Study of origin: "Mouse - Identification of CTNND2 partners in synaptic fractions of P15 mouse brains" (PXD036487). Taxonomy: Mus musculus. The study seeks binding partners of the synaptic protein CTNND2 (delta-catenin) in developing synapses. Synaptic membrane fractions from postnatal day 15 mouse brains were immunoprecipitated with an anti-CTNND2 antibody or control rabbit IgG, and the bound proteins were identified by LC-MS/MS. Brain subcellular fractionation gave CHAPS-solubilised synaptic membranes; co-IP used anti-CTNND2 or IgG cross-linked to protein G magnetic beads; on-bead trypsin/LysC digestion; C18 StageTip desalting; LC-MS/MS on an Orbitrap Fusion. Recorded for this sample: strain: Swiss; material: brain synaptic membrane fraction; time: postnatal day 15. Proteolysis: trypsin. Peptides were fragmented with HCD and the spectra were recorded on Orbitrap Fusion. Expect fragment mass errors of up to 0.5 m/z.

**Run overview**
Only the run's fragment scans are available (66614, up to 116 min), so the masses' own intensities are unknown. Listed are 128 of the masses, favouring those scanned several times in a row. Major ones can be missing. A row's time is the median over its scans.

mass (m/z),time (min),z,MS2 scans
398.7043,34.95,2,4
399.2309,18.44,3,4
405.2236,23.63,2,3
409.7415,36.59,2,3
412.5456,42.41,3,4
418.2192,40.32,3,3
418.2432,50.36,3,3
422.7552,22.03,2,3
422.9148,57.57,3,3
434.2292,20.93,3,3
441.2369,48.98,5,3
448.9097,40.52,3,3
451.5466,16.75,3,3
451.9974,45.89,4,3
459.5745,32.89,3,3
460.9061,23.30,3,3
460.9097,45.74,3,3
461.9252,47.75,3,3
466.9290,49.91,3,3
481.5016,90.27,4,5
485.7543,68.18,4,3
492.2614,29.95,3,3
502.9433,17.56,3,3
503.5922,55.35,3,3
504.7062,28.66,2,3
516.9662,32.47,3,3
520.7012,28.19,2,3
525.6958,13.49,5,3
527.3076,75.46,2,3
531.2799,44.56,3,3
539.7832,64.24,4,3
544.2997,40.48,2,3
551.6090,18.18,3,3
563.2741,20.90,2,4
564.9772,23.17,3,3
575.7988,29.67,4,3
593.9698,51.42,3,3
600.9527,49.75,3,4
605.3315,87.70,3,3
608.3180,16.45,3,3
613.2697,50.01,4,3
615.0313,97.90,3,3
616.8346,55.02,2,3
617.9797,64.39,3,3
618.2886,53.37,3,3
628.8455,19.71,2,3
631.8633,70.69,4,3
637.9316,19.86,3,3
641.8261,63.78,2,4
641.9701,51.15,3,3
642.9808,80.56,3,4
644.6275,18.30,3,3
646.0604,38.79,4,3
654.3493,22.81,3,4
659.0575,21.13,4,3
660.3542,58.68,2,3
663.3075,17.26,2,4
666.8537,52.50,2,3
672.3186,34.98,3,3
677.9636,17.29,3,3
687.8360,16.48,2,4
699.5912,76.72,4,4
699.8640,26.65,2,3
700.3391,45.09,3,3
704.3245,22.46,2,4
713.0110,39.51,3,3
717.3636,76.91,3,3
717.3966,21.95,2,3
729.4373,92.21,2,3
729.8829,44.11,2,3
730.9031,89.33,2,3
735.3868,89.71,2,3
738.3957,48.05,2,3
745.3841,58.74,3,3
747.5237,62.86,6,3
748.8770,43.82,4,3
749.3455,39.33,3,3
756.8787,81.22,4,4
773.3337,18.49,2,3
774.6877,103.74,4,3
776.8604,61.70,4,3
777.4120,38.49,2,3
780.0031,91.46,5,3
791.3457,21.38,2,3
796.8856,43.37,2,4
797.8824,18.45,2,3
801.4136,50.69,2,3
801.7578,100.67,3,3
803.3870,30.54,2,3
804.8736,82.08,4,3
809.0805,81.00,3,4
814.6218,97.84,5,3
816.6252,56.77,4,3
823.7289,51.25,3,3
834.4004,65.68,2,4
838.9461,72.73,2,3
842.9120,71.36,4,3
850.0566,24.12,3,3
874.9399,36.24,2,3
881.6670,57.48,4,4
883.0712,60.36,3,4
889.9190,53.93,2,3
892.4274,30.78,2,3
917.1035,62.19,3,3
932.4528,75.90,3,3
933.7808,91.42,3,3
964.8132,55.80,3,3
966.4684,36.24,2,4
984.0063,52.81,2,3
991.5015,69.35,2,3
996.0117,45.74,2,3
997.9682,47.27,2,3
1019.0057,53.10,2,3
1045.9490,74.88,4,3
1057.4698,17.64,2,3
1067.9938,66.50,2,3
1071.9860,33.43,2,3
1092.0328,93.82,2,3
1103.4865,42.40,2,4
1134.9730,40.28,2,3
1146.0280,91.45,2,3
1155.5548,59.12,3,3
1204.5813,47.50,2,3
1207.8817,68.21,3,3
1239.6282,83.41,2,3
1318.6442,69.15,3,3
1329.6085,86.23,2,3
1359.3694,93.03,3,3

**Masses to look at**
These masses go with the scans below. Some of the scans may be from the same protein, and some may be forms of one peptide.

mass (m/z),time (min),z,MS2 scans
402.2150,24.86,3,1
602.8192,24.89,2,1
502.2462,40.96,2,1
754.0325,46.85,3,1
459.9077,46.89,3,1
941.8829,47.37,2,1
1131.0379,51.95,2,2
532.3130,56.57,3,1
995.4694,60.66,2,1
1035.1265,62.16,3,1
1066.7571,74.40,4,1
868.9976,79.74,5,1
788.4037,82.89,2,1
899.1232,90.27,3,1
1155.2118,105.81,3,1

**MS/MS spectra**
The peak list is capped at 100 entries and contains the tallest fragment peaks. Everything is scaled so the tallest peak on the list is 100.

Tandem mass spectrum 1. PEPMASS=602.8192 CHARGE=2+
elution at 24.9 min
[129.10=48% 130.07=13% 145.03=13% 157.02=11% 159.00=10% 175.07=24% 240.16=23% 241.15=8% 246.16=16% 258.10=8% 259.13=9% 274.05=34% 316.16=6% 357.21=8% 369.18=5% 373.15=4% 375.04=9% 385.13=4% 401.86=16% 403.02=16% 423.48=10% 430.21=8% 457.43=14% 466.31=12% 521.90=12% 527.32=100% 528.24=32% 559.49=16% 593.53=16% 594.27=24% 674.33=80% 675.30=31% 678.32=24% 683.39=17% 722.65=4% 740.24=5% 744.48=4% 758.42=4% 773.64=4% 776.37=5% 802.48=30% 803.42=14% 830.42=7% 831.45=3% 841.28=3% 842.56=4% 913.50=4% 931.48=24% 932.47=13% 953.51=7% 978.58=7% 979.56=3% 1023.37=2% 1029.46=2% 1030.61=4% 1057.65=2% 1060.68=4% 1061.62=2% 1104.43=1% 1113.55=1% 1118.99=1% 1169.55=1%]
Leading candidate: SGEEKFPGVVR (0.99)
Fragment matches: 145.03 [b2], 157.02 [y1-H2O], 175.07 [y1], 246.16 [a3], 274.05 [b3 or y2], 373.15 [y3], 375.04 [a4], 385.13 [b4-H2O], 401.86 [y7^2], 430.21 [y4], 457.43 [y8-H2O^2 or b9-H2O^2], 466.31 [y8^2 or b9^2], 521.90 [y9-H2O^2], 527.32 [y5], 528.24 [y5 isotope], 559.49 [y10^2], 593.53 [precursor-H2O^2], 674.33 [y6], 675.30 [y6 isotope], 678.32 [b6], 758.42 [b7-NH3], 802.48 [y7], 803.42 [y7 isotope], 931.48 [y8], 932.47 [y8 isotope], 1030.61 [b10], 1060.68 [y9], 1061.62 [y9 isotope]

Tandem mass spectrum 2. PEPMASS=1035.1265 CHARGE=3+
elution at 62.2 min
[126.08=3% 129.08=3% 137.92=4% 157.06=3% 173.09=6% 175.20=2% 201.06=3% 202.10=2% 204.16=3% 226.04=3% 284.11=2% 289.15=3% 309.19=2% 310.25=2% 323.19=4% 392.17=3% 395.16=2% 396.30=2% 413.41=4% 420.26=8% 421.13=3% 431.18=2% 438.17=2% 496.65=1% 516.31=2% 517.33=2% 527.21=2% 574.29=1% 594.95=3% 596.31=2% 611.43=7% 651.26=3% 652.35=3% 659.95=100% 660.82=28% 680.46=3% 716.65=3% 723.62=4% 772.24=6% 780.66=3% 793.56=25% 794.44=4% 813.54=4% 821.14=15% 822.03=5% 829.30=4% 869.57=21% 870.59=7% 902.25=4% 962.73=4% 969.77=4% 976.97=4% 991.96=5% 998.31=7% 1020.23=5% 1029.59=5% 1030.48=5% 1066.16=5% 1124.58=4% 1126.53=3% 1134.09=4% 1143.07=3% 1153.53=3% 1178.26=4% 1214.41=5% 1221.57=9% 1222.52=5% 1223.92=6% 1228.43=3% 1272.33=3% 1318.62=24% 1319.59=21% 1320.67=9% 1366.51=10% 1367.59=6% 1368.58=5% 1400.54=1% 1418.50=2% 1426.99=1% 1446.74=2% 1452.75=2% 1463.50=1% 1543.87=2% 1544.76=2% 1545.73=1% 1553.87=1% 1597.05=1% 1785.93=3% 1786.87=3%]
Leading candidate: SLTEMSSDFGHSSPPPQPPSMNSLSSENR (0.99)
Fragment matches: 157.06 [y1-H2O], 173.09 [a2], 175.20 [y1], 201.06 [b2], 284.11 [b3-H2O], 289.15 [y2], 431.18 [b4], 611.43 [y11^2], 659.95 [y12^2], 821.14 [y15^2], 829.30 [b16^2], 869.57 [y16^2], 998.31 [b9], 1124.58 [y10], 1221.57 [y11], 1222.52 [y11 isotope], 1318.62 [y12], 1319.59 [y12 isotope], 1366.51 [b13], 1367.59 [b13 isotope], 1463.50 [b14], 1785.93 [b17], 1786.87 [b17 isotope]

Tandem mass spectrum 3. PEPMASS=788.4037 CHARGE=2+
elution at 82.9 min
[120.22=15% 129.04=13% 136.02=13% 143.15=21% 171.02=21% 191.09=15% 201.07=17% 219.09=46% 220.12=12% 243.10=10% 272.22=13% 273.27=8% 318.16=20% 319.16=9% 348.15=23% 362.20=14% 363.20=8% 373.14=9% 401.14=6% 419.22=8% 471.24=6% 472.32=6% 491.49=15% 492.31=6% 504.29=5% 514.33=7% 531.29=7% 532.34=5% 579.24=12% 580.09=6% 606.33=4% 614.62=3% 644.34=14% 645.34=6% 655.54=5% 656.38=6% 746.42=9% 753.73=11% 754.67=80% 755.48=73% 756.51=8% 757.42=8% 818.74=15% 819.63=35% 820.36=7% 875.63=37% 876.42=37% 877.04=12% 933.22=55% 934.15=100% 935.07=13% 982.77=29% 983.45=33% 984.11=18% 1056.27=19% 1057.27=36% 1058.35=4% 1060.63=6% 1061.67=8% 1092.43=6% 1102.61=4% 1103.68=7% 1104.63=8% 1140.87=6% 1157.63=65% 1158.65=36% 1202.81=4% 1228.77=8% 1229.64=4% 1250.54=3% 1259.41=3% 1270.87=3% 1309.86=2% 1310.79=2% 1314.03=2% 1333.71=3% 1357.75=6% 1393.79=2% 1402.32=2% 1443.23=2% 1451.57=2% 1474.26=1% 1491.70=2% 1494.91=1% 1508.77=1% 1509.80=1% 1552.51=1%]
Leading candidate: FAEAPSCLIIQMPR (0.99)
Fragment matches: 191.09 [a2], 201.07 [b2-H2O], 219.09 [b2], 272.22 [y2], 348.15 [b3], 401.14 [b4-H2O], 419.22 [b4], 514.33 [y4-NH3], 531.29 [y4], 579.24 [y10^2], 644.34 [y5], 645.34 [y5 isotope], 757.42 [y6], 1060.63 [y9], 1157.63 [y10], 1158.65 [y10 isotope], 1228.77 [y11], 1229.64 [y11 isotope], 1357.75 [y12]

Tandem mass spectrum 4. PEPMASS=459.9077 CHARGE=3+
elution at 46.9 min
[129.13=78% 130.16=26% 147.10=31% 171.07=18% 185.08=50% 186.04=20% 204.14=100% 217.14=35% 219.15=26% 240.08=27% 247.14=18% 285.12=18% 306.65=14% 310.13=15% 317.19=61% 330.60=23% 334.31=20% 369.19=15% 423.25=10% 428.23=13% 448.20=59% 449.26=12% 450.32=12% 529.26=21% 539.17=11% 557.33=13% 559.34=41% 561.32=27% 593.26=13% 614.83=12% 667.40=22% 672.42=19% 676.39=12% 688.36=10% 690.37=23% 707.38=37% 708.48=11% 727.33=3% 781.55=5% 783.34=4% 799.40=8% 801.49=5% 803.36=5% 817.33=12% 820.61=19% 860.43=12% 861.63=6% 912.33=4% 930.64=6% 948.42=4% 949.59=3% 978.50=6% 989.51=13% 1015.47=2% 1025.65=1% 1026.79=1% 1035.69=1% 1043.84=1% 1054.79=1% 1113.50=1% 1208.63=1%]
Leading candidate: MEKEGLEIMIGK (0.99)
Fragment matches: 129.13 [y1-H2O], 147.10 [y1], 204.14 [y2], 317.19 [y3], 448.20 [y4], 449.26 [y4 isotope], 559.34 [y10^2], 561.32 [y5], 614.83 [y11-H2O^2], 688.36 [b6], 690.37 [y6], 799.40 [b7-H2O], 803.36 [y7], 817.33 [b7], 860.43 [y8], 861.63 [y8 isotope], 912.33 [b8-H2O], 930.64 [b8], 989.51 [y9]

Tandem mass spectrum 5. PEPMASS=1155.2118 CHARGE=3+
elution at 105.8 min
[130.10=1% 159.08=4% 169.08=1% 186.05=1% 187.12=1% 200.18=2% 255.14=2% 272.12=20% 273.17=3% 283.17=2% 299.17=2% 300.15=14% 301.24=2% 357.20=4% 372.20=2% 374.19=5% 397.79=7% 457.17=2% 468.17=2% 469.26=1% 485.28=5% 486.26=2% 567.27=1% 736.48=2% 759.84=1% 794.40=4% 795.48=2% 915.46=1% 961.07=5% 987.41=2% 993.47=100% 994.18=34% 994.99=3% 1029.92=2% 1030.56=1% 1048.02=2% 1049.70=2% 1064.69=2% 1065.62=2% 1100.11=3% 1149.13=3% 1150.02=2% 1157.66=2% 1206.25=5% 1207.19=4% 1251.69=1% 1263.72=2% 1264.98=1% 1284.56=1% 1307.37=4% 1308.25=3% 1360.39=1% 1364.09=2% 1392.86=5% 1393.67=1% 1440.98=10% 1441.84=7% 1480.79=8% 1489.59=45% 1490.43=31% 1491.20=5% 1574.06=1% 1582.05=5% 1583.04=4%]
Leading candidate: WIGQPPGLSDVLAGLELEDECAGCTDGTFRGTR (0.90)
Fragment matches: 272.12 [a2], 300.15 [b2], 357.20 [b3], 397.79 [y7^2], 468.17 [b4-NH3], 485.28 [b4], 486.26 [b4 isotope], 794.40 [y7], 795.48 [y7 isotope], 993.47 [y9-NH3], 994.18 [y29^3], 1157.66 [y22^2]

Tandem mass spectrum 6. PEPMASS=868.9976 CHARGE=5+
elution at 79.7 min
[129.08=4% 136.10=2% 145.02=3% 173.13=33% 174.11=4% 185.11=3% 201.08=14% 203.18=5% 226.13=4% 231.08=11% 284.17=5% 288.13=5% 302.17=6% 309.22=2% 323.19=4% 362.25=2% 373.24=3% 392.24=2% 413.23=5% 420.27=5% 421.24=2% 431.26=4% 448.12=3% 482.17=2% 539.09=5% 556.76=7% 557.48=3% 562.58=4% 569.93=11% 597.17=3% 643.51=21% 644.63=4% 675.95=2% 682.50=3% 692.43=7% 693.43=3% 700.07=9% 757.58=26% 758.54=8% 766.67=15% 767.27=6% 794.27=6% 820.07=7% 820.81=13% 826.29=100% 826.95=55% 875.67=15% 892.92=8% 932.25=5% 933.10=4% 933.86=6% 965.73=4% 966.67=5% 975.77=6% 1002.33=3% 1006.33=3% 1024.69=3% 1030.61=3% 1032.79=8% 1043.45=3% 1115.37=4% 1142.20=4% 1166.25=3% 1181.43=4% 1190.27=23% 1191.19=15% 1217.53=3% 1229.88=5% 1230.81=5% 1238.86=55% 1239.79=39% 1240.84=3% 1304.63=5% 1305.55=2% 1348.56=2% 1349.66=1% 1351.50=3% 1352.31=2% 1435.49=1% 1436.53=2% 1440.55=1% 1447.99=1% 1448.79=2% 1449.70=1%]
Leading candidate: SLTEMSSDFGHSS[Phospho]PPPQPPSMNSLSSENRFHSLPFSLTK (0.55); or SLTEMSS[Phospho]DFGHSSPPPQPPSMNSLSSENRFHSLPFSLTK (0.15); or SLTEMSSDFGHS[Phospho]SPPPQPPSMNSLSSENRFHSLPFSLTK (0.15); or SLTEMS[Phospho]SDFGHSSPPPQPPSMNSLSSENRFHSLPFSLTK (0.10)
Fragment matches for the first candidate: 129.08 [y1-H2O], 173.13 [a2], 201.08 [b2], 231.08 [y2-NH3], 284.17 [b3-H2O], 302.17 [b3], 413.23 [b4-H2O], 692.43 [y6], 693.43 [y6 isotope], 820.81 [b15^2 or b16-H3PO4^2], 826.29 [y22^3], 875.67 [y15^2], 1030.61 [b19^2], 1190.27 [y21^2], 1238.86 [y22^2], 1348.56 [b13-H3PO4], 1349.66 [b13-H3PO4 isotope]

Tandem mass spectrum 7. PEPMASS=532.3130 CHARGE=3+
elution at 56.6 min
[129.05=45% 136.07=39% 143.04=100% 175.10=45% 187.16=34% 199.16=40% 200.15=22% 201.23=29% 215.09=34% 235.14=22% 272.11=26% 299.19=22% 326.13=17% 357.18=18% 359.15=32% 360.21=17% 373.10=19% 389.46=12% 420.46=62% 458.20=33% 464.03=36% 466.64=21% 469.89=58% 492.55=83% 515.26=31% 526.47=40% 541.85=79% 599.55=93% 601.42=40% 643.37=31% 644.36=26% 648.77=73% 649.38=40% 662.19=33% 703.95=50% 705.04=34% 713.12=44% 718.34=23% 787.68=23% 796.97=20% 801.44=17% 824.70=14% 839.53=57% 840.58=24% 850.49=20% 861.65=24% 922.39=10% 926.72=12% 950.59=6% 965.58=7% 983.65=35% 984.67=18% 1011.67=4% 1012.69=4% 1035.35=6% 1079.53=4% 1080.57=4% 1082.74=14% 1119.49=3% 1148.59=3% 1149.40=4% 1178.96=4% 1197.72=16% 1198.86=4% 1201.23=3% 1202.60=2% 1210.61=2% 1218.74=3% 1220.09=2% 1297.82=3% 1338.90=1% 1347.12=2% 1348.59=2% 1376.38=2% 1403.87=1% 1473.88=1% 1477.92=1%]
Leading candidate: GLQVDVGSPVKVQLR (0.99)
Fragment matches: 143.04 [a2], 175.10 [y1], 299.19 [b3], 326.13 [b7-H2O^2], 420.46 [y7^2], 464.03 [y8^2], 492.55 [y9^2], 515.26 [y4], 526.47 [precursor-H2O^3], 541.85 [y10^2], 599.55 [y11^2], 643.37 [y5], 648.77 [y12^2], 713.12 [y13^2], 839.53 [y7], 840.58 [y7 isotope], 926.72 [y8], 965.58 [y9-H2O], 983.65 [y9], 984.67 [y9 isotope], 1082.74 [y10], 1197.72 [y11], 1198.86 [y11 isotope]

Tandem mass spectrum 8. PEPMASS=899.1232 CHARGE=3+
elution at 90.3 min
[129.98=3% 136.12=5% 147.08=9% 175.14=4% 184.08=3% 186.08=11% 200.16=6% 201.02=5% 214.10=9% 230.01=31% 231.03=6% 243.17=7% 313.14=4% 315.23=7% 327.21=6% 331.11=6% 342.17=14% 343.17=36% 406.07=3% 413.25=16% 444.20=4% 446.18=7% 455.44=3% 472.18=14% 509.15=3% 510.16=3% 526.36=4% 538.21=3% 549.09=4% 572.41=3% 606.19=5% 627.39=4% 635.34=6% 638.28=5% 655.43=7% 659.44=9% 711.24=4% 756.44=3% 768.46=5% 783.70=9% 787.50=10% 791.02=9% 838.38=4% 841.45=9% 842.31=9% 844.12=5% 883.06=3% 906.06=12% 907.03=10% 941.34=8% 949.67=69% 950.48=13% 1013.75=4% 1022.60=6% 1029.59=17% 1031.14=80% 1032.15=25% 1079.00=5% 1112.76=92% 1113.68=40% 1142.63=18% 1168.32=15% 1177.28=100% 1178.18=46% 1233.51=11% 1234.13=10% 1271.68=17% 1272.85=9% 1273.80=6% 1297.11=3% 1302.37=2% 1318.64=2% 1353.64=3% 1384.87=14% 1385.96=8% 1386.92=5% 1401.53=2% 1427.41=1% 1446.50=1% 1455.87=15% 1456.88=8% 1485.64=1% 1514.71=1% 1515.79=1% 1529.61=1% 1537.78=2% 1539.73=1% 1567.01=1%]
Leading candidate: NDIEYYSETQELLRTEIVNPLR (0.99)
Fragment matches: 136.12 [imm Y], 175.14 [y1], 230.01 [b2], 315.23 [a3], 343.17 [b3], 444.20 [a4], 472.18 [b4], 635.34 [b5], 711.24 [y6], 791.02 [y13^2 or b13-H2O^2], 841.45 [y14^2], 906.06 [y15^2], 949.67 [y16^2], 1031.14 [y17^2], 1112.76 [y18^2], 1168.32 [y19-H2O^2], 1177.28 [y19^2], 1233.51 [y20^2], 1485.64 [b12]

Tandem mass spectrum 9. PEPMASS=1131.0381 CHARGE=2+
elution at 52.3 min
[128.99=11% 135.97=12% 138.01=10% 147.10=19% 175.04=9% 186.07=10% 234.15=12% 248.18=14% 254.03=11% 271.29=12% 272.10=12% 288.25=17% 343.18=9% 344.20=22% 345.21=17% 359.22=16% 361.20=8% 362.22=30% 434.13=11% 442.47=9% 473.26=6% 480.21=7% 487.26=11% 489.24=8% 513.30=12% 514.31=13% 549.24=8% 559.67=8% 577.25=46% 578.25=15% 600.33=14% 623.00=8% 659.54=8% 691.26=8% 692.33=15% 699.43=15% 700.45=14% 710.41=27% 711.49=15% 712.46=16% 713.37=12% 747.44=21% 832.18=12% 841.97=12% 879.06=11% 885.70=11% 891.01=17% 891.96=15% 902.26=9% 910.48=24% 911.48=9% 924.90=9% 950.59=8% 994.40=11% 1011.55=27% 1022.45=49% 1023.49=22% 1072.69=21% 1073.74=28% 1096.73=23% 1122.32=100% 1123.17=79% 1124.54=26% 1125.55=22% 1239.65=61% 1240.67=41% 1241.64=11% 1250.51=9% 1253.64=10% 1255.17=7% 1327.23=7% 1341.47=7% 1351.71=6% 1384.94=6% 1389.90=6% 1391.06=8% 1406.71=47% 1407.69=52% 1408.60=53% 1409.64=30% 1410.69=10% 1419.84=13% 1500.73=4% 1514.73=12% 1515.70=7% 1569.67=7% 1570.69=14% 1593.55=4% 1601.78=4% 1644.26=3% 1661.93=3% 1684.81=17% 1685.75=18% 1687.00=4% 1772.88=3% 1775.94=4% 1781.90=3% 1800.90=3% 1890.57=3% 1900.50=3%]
Leading candidate: NRSELFYTLN[Deamidated]GSSVDSQQSK (0.98)
Fragment matches: 135.97 [imm Y], 147.10 [y1], 234.15 [y2], 271.29 [b2], 344.20 [y3-H2O], 362.22 [y3], 473.26 [y4-NH3], 487.26 [b4], 577.25 [y5], 578.25 [y5 isotope], 600.33 [b5], 692.33 [y6], 747.44 [b6], 879.06 [y16-H2O^2], 910.48 [b7], 911.48 [b7 isotope], 950.59 [b17^2], 994.40 [b8-NH3], 1011.55 [b8], 1022.45 [y10], 1023.49 [y10 isotope], 1122.32 [precursor-H2O^2], 1124.54 [b9], 1125.55 [b9 isotope], 1239.65 [b10], 1240.67 [b10 isotope], 1250.51 [y12], 1351.71 [y13], 1514.73 [y14], 1515.70 [y14 isotope], 1569.67 [b14], 1661.93 [y15], 1684.81 [b15], 1685.75 [b15 isotope]

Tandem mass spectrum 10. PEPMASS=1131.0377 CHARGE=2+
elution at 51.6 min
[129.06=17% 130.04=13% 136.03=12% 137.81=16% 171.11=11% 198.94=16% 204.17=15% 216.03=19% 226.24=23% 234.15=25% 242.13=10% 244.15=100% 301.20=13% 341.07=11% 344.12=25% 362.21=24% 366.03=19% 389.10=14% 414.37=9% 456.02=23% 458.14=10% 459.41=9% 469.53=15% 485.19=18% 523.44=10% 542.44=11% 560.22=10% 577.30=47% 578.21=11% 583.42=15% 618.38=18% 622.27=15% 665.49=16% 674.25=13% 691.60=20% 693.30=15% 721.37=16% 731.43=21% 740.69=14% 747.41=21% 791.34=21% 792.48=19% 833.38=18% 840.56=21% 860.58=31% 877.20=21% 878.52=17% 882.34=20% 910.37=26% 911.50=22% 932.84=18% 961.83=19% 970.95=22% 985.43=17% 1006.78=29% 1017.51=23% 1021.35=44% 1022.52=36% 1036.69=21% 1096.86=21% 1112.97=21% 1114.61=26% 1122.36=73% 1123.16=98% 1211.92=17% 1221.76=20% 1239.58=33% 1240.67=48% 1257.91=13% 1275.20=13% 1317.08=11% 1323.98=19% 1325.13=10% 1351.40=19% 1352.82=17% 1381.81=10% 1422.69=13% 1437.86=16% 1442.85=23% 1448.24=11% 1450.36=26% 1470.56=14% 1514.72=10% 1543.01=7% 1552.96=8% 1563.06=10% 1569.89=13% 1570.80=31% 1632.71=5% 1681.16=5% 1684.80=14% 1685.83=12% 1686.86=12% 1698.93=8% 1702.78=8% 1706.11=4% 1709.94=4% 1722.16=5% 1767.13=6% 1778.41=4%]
Same precursor as scan 9. Shared peaks include that scan's b10, b14, b15, y2, y3, y5, y10 and y14.
Leading candidate: NRSELFYTLN[Deamidated]GSSVDSQQSK (0.90)
Fragment matches: 129.06 [y1-H2O], 136.03 [imm Y], 234.15 [y2], 341.07 [b3-NH3], 362.21 [y3], 560.22 [y5-NH3 or y11-H2O^2], 577.30 [y5], 578.21 [y5 isotope], 747.41 [b6], 791.34 [y7], 878.52 [y8], 910.37 [b7], 1022.52 [y10], 1122.36 [precursor-H2O^2], 1239.58 [b10], 1470.56 [b13], 1514.72 [y14], 1569.89 [b14], 1684.80 [b15], 1685.83 [b15 isotope]

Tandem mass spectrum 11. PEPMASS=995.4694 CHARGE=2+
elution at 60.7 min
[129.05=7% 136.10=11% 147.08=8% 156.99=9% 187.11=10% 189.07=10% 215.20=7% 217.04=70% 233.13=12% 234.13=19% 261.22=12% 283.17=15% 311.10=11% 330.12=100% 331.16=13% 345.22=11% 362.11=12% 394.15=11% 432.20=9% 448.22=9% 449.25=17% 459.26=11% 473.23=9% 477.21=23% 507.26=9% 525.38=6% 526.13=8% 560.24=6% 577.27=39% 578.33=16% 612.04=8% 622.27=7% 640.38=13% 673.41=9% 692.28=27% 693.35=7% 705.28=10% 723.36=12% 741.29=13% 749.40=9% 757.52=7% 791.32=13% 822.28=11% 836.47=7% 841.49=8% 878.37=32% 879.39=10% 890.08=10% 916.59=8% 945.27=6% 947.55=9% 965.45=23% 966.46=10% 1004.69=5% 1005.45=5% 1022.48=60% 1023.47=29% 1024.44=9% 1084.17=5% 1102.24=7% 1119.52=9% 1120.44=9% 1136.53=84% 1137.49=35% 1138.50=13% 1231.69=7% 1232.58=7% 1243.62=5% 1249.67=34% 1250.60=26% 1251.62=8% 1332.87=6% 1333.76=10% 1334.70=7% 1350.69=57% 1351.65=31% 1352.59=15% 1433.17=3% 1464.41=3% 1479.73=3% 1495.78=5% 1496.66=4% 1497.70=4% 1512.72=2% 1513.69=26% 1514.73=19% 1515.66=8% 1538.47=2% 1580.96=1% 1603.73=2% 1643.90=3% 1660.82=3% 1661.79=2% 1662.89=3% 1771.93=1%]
Compared with scan 10, this peptide measures about 271.14 Da lighter. Shared peaks include scan 10's y2, y3, y5, y7, y8 and y10.
Leading candidate: SELFYTLNGSSVDSQQSK (0.99)
Fragment matches: 129.05 [y1-H2O], 136.10 [imm Y], 147.08 [y1], 189.07 [a2], 217.04 [b2], 234.13 [y2], 330.12 [b3], 345.22 [y3-NH3], 362.11 [y3], 449.25 [a4], 459.26 [b4-H2O], 473.23 [y4-NH3], 477.21 [b4], 560.24 [y5-NH3], 577.27 [y5], 578.33 [y5 isotope], 622.27 [b5-H2O], 640.38 [b5], 692.28 [y6], 693.35 [y6 isotope], 723.36 [b6-H2O], 741.29 [b6], 757.52 [y14^2], 791.32 [y7], 836.47 [b7-H2O], 878.37 [y8], 879.39 [y8 isotope], 965.45 [y9], 966.46 [y9 isotope], 1022.48 [y10], 1023.47 [y10 isotope], 1119.52 [y11-NH3], 1136.53 [y11], 1137.49 [y11 isotope], 1231.69 [y12-H2O], 1232.58 [y12-NH3], 1249.67 [y12], 1250.60 [y12 isotope], 1350.69 [y13], 1351.65 [y13 isotope], 1495.78 [y14-H2O], 1513.69 [y14], 1514.73 [y14 isotope], 1660.82 [y15], 1661.79 [y15 isotope]

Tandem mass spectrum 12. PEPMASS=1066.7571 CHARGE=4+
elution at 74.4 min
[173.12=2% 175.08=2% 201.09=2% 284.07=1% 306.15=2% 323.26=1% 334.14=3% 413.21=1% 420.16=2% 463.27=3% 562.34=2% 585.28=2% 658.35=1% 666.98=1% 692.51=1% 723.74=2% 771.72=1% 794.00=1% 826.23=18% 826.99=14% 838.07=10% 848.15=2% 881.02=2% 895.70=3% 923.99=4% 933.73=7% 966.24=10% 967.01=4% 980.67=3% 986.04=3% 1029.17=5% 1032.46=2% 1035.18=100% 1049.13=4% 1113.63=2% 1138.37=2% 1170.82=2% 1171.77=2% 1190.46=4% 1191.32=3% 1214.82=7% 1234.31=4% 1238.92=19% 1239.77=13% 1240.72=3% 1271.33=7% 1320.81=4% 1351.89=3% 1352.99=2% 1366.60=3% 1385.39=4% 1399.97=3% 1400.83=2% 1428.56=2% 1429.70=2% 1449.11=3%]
Leading candidate: SLTEMSSDFGHSSPPPQPPSMNSLSSENRFHSLPFSLTK at M+3 (0.85)
Fragment matches: 173.12 [a2], 562.34 [b5], 826.23 [y22^3], 966.24 [y26^3], 1238.92 [y22^2], 1320.81 [y36^3], 1366.60 [b13], 1399.97 [y25^2]

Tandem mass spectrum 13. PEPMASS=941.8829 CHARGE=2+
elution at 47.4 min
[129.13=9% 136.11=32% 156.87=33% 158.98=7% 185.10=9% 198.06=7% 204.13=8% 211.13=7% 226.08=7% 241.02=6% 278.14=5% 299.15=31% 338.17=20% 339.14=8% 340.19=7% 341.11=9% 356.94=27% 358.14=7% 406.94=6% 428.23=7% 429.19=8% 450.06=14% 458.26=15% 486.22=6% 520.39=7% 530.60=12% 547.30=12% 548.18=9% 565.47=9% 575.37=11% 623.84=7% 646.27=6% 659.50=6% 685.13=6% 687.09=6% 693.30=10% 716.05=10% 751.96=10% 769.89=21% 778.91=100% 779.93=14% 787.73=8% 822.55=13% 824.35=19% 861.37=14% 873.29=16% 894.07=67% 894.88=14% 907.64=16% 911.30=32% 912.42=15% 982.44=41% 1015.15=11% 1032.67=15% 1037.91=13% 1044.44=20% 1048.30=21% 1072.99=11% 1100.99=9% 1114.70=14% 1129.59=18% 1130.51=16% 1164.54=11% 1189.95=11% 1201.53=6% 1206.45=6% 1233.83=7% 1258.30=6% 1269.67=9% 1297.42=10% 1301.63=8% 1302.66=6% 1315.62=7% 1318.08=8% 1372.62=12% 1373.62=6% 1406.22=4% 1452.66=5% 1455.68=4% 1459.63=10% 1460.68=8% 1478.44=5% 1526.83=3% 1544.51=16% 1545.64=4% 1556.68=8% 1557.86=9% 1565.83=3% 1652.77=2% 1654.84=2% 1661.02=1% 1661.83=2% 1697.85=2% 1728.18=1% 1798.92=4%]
Leading candidate: YYPSGDAFASGSDDATCR (0.99)
Fragment matches: 278.14 [y2], 299.15 [a2], 450.06 [y4], 547.30 [y5-H2O], 565.47 [y11^2 or y5], 687.09 [y14^2], 769.89 [y16-H2O^2], 778.91 [y16^2], 824.35 [y8], 873.29 [a8], 911.30 [y9], 912.42 [y9 isotope], 982.44 [y10], 1129.59 [y11], 1130.51 [y11 isotope], 1315.62 [y13], 1372.62 [y14], 1373.62 [y14 isotope], 1459.63 [y15], 1460.68 [y15 isotope], 1556.68 [y16], 1557.86 [y16 isotope]

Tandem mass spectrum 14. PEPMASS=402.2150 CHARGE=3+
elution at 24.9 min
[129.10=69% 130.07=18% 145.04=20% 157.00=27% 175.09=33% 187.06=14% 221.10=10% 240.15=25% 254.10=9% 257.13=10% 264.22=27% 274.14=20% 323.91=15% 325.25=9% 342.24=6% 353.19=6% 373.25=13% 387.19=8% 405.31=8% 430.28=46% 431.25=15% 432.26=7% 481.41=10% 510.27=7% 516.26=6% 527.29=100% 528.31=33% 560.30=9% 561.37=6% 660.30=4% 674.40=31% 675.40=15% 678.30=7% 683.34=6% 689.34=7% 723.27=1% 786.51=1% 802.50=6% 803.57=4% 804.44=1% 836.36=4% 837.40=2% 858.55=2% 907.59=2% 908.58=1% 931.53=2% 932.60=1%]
The same neutral mass as scan 1, in a different charge state and at about the same time. Shared peaks include that scan's b2, b6, y1, y3, y4, y5, y6 and y7.
Leading candidate: SGEEKFPGVVR (0.99)
Fragment matches: 145.04 [b2], 157.00 [y1-H2O], 175.09 [y1], 187.06 [y3^2], 257.13 [y2-NH3 or b5-H2O^2], 264.22 [y5^2], 274.14 [y2 or b3], 373.25 [y3], 430.28 [y4], 431.25 [y4 isotope], 510.27 [y5-NH3], 516.26 [b10^2], 527.29 [y5], 528.31 [y5 isotope], 660.30 [b6-H2O], 674.40 [y6], 675.40 [y6 isotope], 678.30 [b6], 802.50 [y7], 803.57 [y7 isotope]

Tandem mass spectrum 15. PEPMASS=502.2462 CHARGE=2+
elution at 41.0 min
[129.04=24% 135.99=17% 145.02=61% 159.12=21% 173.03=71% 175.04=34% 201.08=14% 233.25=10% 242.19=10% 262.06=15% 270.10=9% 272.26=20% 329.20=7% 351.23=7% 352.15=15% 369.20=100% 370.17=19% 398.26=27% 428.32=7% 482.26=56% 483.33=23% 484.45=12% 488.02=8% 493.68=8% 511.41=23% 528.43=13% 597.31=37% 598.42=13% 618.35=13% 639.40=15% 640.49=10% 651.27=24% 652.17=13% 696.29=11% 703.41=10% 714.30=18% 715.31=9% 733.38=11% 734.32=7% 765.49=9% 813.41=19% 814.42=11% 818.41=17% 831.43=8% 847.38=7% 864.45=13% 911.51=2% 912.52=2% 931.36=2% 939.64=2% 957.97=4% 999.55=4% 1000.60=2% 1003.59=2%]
Leading candidate: no reliable match

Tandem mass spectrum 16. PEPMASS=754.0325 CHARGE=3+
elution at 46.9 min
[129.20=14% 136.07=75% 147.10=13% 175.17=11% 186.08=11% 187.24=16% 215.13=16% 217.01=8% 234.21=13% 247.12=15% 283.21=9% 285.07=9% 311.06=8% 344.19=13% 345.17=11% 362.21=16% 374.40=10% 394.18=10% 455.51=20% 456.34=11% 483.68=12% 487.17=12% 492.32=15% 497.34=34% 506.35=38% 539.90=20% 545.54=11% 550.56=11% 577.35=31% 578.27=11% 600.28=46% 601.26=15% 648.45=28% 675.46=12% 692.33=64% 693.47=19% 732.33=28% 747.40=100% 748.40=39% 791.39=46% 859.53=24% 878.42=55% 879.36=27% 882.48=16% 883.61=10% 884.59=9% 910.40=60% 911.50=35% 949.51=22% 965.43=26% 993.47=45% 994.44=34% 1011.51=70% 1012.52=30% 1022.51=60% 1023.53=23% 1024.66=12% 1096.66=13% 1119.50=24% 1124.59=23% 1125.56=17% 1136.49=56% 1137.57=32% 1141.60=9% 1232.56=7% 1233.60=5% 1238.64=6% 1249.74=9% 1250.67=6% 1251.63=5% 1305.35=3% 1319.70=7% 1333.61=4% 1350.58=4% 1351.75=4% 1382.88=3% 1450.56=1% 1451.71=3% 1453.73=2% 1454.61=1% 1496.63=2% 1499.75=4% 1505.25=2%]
Compared with scan 10, the neutral mass is about 0.99 Da lighter. The peaks in common include that scan's b6, b7, y2, y3, y5, y7, y8 and y10.
Leading candidate: NRSELFYTLNGSSVDSQQSK (0.99)
Fragment matches: 129.20 [y1-H2O], 136.07 [imm Y], 147.10 [y1], 234.21 [y2], 344.19 [y3-H2O], 362.21 [y3], 374.40 [b6^2], 487.17 [b4], 506.35 [b8^2], 577.35 [y5], 578.27 [y5 isotope], 600.28 [b5], 601.26 [b5 isotope], 648.45 [b11^2], 692.33 [y6], 693.47 [y6 isotope], 747.40 [b6], 748.40 [b6 isotope], 791.39 [y7], 878.42 [y8], 879.36 [y8 isotope], 882.48 [a7], 910.40 [b7], 911.50 [b7 isotope], 965.43 [y9], 993.47 [b8-H2O], 994.44 [b8-H2O isotope], 1011.51 [b8], 1012.52 [b8 isotope], 1022.51 [y10], 1023.53 [y10 isotope], 1119.50 [y11-NH3], 1124.59 [b9], 1125.56 [b9 isotope], 1136.49 [y11], 1137.57 [y11 isotope], 1232.56 [y12-NH3], 1233.60 [y12-NH3 isotope], 1238.64 [b10], 1249.74 [y12], 1250.67 [y12 isotope], 1333.61 [y13-NH3], 1350.58 [y13], 1351.75 [y13 isotope], 1451.71 [b13-H2O]

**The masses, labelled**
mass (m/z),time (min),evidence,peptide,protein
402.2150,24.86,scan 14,SGEEKFPGVVR,Cyld
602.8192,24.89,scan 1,SGEEKFPGVVR,Cyld
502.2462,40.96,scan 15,unlabelled,-
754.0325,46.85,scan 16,NRSELFYTLNGSSVDSQQSK,Cyld
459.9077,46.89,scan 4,MEKEGLEIMIGK,Cyld
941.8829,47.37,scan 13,YYPSGDAFASGSDDATCR,Gnb5
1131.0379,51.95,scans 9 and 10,NRSELFYTLN[Deamidated]GSSVDSQQSK,Cyld
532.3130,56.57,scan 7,GLQVDVGSPVKVQLR,Cyld
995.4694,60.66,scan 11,SELFYTLNGSSVDSQQSK,Cyld
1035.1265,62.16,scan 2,SLTEMSSDFGHSSPPPQPPSMNSLSSENR,Cyld
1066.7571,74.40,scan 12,SLTEMSSDFGHSSPPPQPPSMNSLSSENRFHSLPFSLTK at M+3,Cyld
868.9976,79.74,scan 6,SLTEMSSDFGHSS[Phospho]PPPQPPSMNSLSSENRFHSLPFSLTK (site uncertain),Cyld
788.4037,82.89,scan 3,FAEAPSCLIIQMPR,Cyld
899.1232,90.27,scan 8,NDIEYYSETQELLRTEIVNPLR,Cyld
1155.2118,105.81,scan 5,WIGQPPGLSDVLAGLELEDECAGCTDGTFRGTR,Cyld

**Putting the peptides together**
- Scans 1, 2, 3, 4, 5, 6, 7, 8, 9, 10, 11, 12, 14 and 16: 10 peptides of Ubiquitin carboxyl-terminal hydrolase CYLD (Cyld, Q80TQ2). These scans cover residues 122-147, 347-366, 383-421, 486-518, 575-586, 624-645 and 741-754 of its 952 residues.